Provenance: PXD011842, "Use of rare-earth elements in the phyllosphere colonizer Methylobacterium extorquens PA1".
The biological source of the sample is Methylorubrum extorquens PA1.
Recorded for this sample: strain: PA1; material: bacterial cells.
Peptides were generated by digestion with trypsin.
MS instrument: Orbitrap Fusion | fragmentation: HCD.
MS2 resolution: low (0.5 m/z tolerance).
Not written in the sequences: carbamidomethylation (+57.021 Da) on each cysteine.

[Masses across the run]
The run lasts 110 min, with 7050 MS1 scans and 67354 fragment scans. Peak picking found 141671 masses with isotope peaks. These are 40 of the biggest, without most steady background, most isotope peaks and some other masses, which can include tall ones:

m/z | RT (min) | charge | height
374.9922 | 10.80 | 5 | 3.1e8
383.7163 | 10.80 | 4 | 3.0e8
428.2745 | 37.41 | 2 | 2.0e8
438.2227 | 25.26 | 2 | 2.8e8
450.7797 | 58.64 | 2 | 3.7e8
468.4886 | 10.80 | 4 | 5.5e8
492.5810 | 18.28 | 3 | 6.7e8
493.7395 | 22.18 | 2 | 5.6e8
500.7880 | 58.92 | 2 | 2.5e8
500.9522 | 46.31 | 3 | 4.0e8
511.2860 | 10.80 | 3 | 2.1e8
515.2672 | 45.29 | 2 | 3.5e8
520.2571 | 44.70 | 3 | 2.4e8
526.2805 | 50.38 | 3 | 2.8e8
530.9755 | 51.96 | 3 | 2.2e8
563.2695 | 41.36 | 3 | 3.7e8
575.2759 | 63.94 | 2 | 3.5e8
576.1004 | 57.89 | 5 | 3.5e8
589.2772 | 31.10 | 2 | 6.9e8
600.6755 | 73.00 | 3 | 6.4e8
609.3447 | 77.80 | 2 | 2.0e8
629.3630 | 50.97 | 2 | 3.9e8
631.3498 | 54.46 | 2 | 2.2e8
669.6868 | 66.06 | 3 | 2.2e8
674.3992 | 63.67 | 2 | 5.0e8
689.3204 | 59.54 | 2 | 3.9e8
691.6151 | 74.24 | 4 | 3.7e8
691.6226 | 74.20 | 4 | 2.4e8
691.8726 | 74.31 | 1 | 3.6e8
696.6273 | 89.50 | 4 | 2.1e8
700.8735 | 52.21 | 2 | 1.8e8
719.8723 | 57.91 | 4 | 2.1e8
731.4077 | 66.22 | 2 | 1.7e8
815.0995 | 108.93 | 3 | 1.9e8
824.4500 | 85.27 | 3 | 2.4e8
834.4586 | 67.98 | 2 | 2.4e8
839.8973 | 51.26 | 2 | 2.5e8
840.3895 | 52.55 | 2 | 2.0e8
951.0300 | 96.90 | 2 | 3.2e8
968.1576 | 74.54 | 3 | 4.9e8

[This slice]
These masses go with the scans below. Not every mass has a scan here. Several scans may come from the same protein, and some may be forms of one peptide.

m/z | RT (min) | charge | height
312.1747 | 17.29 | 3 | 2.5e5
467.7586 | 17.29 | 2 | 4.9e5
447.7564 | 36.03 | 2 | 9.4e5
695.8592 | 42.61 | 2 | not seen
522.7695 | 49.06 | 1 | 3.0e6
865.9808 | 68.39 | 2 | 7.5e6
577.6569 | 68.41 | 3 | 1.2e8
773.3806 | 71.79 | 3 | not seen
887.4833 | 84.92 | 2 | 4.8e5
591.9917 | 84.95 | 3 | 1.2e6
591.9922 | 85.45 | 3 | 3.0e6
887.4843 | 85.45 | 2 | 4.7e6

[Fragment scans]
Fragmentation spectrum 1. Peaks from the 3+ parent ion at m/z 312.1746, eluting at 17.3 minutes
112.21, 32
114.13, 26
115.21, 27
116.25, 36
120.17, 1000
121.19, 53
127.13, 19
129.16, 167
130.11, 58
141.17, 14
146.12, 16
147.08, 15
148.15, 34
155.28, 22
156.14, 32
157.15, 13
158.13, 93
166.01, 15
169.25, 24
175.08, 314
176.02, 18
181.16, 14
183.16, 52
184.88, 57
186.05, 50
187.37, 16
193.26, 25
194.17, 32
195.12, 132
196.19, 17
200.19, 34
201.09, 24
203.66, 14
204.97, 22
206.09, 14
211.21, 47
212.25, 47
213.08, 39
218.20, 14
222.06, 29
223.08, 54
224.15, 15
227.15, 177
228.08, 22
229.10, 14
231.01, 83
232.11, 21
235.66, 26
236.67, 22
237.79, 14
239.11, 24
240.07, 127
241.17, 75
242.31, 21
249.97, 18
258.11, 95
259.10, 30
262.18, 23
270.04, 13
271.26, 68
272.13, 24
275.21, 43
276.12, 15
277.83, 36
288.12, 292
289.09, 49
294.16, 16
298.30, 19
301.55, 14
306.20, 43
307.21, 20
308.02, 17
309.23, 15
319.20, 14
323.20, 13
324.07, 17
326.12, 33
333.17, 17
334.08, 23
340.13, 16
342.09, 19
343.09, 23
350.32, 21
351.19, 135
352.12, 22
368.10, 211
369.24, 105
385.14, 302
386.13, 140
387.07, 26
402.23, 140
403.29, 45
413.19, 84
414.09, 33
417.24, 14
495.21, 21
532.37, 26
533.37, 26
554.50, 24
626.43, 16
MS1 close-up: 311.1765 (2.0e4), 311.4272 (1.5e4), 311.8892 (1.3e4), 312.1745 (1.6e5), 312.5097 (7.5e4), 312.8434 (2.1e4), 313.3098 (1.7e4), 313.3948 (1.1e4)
Fragment annotation:
y1	175.08
y2	288.12
y3	402.23
b2	258.11
y1-NH3	158.13
y3-NH3	385.14
b2-H2O	240.07
b3-H2O	368.10
F immonium	120.17
y3 isotope	403.29
Candidates:
1) KEQFNLR: 0.99
From: Large ribosomal subunit protein uL29 (rpmC, A0A1S1P9L8, Methylorubrum extorquens)

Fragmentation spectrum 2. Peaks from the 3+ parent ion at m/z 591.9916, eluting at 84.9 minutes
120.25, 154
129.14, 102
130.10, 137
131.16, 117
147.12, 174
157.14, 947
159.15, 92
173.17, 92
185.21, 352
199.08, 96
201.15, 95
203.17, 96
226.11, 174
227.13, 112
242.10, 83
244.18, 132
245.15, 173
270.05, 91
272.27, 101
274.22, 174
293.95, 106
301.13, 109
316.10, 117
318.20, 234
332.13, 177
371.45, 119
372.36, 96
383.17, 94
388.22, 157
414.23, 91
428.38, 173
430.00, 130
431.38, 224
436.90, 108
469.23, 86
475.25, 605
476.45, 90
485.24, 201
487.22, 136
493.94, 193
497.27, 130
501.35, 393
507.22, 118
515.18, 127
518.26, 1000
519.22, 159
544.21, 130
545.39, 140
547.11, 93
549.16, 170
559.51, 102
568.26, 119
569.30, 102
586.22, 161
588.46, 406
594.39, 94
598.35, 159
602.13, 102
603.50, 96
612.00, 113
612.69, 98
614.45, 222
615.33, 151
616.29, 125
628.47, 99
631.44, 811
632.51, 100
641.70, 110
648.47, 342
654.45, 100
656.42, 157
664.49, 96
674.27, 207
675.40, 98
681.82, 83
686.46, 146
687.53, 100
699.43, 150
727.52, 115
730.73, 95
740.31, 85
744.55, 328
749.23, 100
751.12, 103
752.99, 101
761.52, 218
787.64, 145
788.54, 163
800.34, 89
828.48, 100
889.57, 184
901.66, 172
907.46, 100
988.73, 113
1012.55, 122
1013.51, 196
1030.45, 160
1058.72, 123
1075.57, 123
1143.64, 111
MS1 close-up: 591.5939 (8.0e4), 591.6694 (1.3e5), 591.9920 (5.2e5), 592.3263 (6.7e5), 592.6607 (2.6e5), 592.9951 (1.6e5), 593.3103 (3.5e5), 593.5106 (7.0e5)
Fragment annotation:
y1	147.12
y2	318.20
y3	431.38
y4	518.26
y5	631.44
y6	744.55
y9	1075.57
b2	185.21
b3	272.27
b7	699.43
b10	1030.45
b11	1143.64
y1-H2O	129.14
y1-NH3	130.10
y5-NH3	614.45
y6-NH3	727.52
b6-H2O	568.26
a2	157.14
a3	244.18
y4 isotope	519.22
y5 isotope	632.51
Candidates:
1) ALSADQLSDELISLK[Carbamyl]K: 0.90
From: Large ribosomal subunit protein uL29 (rpmC, A0A1S1P9L8, Methylorubrum extorquens)

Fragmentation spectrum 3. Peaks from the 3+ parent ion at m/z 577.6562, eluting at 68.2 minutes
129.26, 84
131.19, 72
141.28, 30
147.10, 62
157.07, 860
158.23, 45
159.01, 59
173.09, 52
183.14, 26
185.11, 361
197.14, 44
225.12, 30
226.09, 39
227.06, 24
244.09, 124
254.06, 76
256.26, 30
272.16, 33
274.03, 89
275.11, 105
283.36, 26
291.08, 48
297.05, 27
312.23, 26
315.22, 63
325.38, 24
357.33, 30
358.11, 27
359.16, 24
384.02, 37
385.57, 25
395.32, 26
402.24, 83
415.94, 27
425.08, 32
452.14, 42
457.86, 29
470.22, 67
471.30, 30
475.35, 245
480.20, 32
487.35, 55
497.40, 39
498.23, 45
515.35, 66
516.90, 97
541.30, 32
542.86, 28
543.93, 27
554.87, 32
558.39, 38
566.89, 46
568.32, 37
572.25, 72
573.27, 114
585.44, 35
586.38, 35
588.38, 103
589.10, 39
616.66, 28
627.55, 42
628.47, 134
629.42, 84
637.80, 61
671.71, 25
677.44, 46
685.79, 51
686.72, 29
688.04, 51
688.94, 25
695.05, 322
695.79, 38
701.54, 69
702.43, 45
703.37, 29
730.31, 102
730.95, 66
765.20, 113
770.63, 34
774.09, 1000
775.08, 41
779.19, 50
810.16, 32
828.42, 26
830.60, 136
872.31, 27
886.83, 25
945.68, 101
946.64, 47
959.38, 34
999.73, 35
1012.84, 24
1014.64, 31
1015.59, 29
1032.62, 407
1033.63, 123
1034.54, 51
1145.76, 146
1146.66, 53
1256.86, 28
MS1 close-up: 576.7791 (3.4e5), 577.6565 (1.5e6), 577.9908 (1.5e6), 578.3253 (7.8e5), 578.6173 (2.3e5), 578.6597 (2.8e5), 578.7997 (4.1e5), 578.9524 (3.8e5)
Against scan 2, this peptide measures about 43.01 Da lighter. Recurring here: that scan's b2, b3 and y1. Shifted by that mass: that scan's y2 to 275.11, y4 to 475.35, y5 to 588.38, y6 to 701.54, y9 to 1032.62.
Fragment annotation:
y1	147.10
y2	275.11
y4	475.35
y5	588.38
y6	701.54
y7	830.60
y8	945.68
y9	1032.62
y9²⁺	516.90
y10	1145.76
y10²⁺	573.27
y12²⁺	695.05
y13²⁺	730.31
y14²⁺	774.09
b2	185.11
b3	272.16
y11-H2O²⁺	628.47
y14-H2O²⁺	765.20
b6-H2O	568.32
a2	157.07
a3	244.09
y1-H2O or y2-H2O²⁺	129.26
y8 isotope	946.64
y9 isotope	1033.63
y10 isotope	1146.66
Candidates:
1) ALSADQLSDELISLKK: 0.99
From: Large ribosomal subunit protein uL29 (rpmC, A0A1S1P9L8, Methylorubrum extorquens)

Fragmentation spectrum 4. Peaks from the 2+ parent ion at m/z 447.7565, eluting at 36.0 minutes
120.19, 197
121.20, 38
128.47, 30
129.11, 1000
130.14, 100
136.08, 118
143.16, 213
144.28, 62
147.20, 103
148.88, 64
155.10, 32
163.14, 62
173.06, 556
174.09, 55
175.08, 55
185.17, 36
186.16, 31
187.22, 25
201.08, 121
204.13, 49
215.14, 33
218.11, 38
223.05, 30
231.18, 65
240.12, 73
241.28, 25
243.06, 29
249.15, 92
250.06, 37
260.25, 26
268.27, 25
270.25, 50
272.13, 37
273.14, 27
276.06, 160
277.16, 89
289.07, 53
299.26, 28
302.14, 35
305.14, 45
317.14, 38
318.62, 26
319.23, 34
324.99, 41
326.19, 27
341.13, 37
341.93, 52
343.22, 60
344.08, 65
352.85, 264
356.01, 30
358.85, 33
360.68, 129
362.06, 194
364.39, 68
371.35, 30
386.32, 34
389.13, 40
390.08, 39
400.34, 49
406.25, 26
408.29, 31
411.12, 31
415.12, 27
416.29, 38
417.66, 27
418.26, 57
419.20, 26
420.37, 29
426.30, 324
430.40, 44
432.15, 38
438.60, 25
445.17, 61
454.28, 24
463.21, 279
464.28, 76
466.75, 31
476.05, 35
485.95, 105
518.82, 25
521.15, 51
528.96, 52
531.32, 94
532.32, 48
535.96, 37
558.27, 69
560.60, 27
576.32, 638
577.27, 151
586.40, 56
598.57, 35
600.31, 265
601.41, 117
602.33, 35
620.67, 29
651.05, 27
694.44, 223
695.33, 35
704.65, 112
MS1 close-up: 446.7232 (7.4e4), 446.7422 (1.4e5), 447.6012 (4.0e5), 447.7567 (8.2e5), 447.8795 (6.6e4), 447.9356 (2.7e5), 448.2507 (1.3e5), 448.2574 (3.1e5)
Fragment annotation: -
Candidates: unidentified

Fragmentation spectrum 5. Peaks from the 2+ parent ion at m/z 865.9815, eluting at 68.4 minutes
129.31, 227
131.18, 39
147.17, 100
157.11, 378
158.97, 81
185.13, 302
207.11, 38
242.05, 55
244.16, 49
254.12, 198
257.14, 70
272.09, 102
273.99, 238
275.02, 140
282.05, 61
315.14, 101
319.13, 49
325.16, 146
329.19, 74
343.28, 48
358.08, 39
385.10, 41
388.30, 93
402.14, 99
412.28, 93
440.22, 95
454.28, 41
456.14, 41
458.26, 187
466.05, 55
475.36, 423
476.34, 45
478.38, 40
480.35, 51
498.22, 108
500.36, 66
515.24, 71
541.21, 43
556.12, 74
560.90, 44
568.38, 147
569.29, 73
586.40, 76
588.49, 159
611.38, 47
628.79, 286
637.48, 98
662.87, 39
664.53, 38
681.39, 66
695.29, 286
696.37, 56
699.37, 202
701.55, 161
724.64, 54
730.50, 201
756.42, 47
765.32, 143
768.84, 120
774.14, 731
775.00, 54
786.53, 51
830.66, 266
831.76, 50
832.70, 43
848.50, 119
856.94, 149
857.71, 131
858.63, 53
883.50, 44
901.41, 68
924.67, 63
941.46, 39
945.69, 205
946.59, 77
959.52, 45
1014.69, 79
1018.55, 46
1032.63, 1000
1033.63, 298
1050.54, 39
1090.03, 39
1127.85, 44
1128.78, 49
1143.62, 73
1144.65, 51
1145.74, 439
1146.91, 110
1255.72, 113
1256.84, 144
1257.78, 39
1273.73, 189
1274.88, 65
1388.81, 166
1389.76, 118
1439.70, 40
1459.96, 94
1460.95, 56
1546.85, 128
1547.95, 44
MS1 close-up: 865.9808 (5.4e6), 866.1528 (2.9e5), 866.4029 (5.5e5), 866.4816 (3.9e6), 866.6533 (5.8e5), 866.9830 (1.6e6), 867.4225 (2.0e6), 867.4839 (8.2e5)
The same neutral mass as scan 3, at another charge and at about the same time. The peaks in common include scan 3's y4, y5, y6, y8, y9, y10, y13²⁺ and y14²⁺.
Fragment annotation:
y1	147.17
y3	388.30
y4	475.36
y5	588.49
y6	701.55
y8	945.69
y9	1032.63
y10	1145.74
y11	1273.73
y11²⁺	637.48
y12	1388.81
y13	1459.96
y13²⁺	730.50
y14	1546.85
y14²⁺	774.14
b2	185.13
b3	272.09
b4	343.28
b5	458.26
b6	586.40
b7	699.37
b8	786.53
b9	901.41
b11	1143.62
y9-H2O	1014.69
y10-NH3	1128.78
y11-H2O	1255.72
b3-H2O	254.12
b4-H2O	325.16
b5-H2O	440.22
b6-H2O	568.38
b7-H2O	681.39
b9-H2O	883.50
b14-NH3	1439.70
a2	157.11
a3	244.16
y7 or y15²⁺	830.66
y11-NH3 or b12	1256.84
parent-H2O²⁺	856.94
y4 isotope	476.34
y8 isotope	946.59
y9 isotope	1033.63
b11 isotope	1144.65
y10 isotope	1146.91
y11 isotope	1274.88
y12 isotope	1389.76
y13 isotope	1460.95
y14 isotope	1547.95
Candidates:
1) ALSADQLSDELISLKK: 0.99
From: Large ribosomal subunit protein uL29 (rpmC, A0A1S1P9L8, Methylorubrum extorquens)

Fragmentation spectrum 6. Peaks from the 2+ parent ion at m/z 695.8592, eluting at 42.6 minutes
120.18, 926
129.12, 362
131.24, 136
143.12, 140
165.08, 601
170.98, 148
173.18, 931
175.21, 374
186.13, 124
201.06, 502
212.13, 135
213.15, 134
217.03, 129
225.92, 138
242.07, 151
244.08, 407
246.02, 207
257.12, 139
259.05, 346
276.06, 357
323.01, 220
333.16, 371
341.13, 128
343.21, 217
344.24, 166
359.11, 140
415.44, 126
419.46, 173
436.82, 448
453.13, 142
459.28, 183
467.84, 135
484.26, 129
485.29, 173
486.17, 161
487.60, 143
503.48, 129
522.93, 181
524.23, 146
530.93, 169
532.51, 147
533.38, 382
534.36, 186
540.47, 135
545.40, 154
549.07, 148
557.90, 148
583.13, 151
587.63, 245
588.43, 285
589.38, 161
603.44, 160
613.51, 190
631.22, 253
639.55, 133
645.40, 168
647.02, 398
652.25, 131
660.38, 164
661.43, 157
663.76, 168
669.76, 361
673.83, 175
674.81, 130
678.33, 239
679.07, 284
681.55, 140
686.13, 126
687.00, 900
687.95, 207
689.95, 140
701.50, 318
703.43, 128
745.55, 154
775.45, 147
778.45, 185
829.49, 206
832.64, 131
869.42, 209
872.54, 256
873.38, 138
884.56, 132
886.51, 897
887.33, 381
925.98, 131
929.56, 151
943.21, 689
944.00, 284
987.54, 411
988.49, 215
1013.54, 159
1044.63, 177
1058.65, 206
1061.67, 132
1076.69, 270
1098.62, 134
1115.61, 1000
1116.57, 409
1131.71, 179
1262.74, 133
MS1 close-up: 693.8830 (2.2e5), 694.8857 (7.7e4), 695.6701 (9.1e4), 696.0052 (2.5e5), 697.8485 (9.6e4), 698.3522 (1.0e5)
Fragment annotation:
y1	175.21
y4	459.28
y5	588.43
y6	701.50
y7	829.49
y7²⁺	415.44
y8	886.51
y9	987.54
y10	1058.65
y11	1115.61
b2	276.06
b3	333.16
y11-NH3	1098.62
b2-NH3	259.05
parent-H2O²⁺	687.00
y8 isotope	887.33
y9 isotope	988.49
y11 isotope	1116.57
Candidates:
1) FQGATGQLENVAR: 0.99
From: Large ribosomal subunit protein uL29 (rpmC, A0A1S1P9L8, Methylorubrum extorquens)

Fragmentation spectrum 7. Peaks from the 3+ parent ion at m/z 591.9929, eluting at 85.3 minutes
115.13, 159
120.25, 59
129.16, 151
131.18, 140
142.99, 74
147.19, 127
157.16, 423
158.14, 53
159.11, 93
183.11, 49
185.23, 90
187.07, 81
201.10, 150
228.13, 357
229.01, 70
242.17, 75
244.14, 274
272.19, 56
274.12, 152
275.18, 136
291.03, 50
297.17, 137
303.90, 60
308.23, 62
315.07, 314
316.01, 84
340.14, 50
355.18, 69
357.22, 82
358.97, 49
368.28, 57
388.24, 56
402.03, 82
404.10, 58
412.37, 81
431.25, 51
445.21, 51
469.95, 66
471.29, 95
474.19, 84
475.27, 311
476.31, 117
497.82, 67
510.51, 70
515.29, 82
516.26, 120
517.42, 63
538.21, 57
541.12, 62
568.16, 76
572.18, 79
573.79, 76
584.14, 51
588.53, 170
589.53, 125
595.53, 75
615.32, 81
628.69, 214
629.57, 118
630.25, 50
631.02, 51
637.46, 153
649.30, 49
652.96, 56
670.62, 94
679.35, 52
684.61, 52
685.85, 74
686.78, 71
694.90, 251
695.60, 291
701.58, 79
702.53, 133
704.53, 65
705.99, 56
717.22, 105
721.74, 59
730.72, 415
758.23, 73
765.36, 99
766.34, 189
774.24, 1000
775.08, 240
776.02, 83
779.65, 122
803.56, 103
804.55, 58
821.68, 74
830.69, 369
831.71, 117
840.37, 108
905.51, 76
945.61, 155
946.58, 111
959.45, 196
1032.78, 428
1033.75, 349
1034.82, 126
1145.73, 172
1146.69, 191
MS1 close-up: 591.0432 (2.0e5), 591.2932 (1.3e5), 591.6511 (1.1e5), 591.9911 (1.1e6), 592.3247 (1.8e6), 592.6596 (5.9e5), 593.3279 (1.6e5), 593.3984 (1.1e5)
Against scan 5, this peptide measures about 43.01 Da heavier. Recurring here: that scan's y5, y6, y8, y9, y10, y11²⁺, y13²⁺ and y14²⁺. Moved by the same mass: that scan's b2 to 228.13, b3 to 315.07.
Fragment annotation:
y1	147.19
y3	388.24
y4	475.27
y5	588.53
y6	701.58
y8	945.61
y9	1032.78
y10	1145.73
y11²⁺	637.46
y12²⁺	694.90
y13²⁺	730.72
y14²⁺	774.24
b1	115.13
b2	228.13
b3	315.07
y1-H2O	129.16
b3-H2O	297.17
b4-H2O	368.28
y7 or y15²⁺	830.69
y4 isotope	476.31
y8 isotope	946.58
y9 isotope	1033.75
Candidates:
1) [Carbamyl]-ALSADQLSDELISLKK: 0.85
From: Large ribosomal subunit protein uL29 (rpmC, A0A1S1P9L8, Methylorubrum extorquens)

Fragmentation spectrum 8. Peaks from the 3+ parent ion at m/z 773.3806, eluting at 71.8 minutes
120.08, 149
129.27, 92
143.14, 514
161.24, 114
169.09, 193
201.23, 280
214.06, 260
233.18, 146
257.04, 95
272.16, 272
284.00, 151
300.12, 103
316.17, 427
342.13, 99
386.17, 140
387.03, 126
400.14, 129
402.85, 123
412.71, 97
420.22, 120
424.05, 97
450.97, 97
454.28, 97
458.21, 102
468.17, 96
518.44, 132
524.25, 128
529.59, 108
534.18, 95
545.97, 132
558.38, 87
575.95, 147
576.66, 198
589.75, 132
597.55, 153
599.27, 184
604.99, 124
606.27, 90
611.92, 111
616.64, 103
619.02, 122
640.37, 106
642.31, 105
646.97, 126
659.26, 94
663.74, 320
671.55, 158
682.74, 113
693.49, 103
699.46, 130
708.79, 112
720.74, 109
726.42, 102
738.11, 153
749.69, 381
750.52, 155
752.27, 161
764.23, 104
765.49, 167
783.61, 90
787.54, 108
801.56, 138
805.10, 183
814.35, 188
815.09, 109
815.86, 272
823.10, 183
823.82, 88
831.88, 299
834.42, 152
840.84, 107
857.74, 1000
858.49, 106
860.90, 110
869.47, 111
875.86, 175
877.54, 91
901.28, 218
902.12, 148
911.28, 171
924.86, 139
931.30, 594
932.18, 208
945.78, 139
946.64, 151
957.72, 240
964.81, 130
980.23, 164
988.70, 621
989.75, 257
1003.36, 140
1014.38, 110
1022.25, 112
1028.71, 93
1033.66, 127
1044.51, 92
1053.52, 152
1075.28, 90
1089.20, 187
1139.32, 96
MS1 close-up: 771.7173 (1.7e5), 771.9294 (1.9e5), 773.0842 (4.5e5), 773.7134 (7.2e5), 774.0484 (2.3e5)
Fragment annotation:
y2	272.16
y9	1028.71
y12²⁺	663.74
y14²⁺	749.69
y16²⁺	857.74
y17²⁺	931.30
y18²⁺	988.70
b2	143.14
b3	214.06
b5	458.21
F immonium	120.08
Candidates:
1) AAAEDFSEGDALLTAGERIEPR: 0.99
From: Molybdopterin molybdenumtransferase (TK0001_2938, A0A2N9AQW3, Methylorubrum extorquens)

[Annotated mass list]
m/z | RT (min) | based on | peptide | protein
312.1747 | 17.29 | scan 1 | KEQFNLR | rpmC
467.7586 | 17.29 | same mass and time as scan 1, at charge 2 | KEQFNLR | rpmC
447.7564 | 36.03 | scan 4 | unknown | -
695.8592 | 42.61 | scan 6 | FQGATGQLENVAR | rpmC
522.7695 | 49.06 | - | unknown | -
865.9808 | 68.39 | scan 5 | ALSADQLSDELISLKK | rpmC
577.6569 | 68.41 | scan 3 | ALSADQLSDELISLKK | rpmC
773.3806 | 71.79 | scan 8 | AAAEDFSEGDALLTAGERIEPR | Molybdopterin molybdenumtransferase (A0A2N9AQW3)
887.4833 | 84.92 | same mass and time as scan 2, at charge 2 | ALSADQLSDELISLK[Carbamyl]K | rpmC
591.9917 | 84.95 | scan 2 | ALSADQLSDELISLK[Carbamyl]K | rpmC
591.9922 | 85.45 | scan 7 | [Carbamyl]-ALSADQLSDELISLKK | rpmC
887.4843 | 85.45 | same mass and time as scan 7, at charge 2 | [Carbamyl]-ALSADQLSDELISLKK | rpmC

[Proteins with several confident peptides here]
- Scans 1, 2, 3, 5, 6 and 7: 3 peptides of Large ribosomal subunit protein uL29 (rpmC, A0A1S1P9L8, Methylorubrum extorquens). These scans cover residues 12-46 of its 71 residues.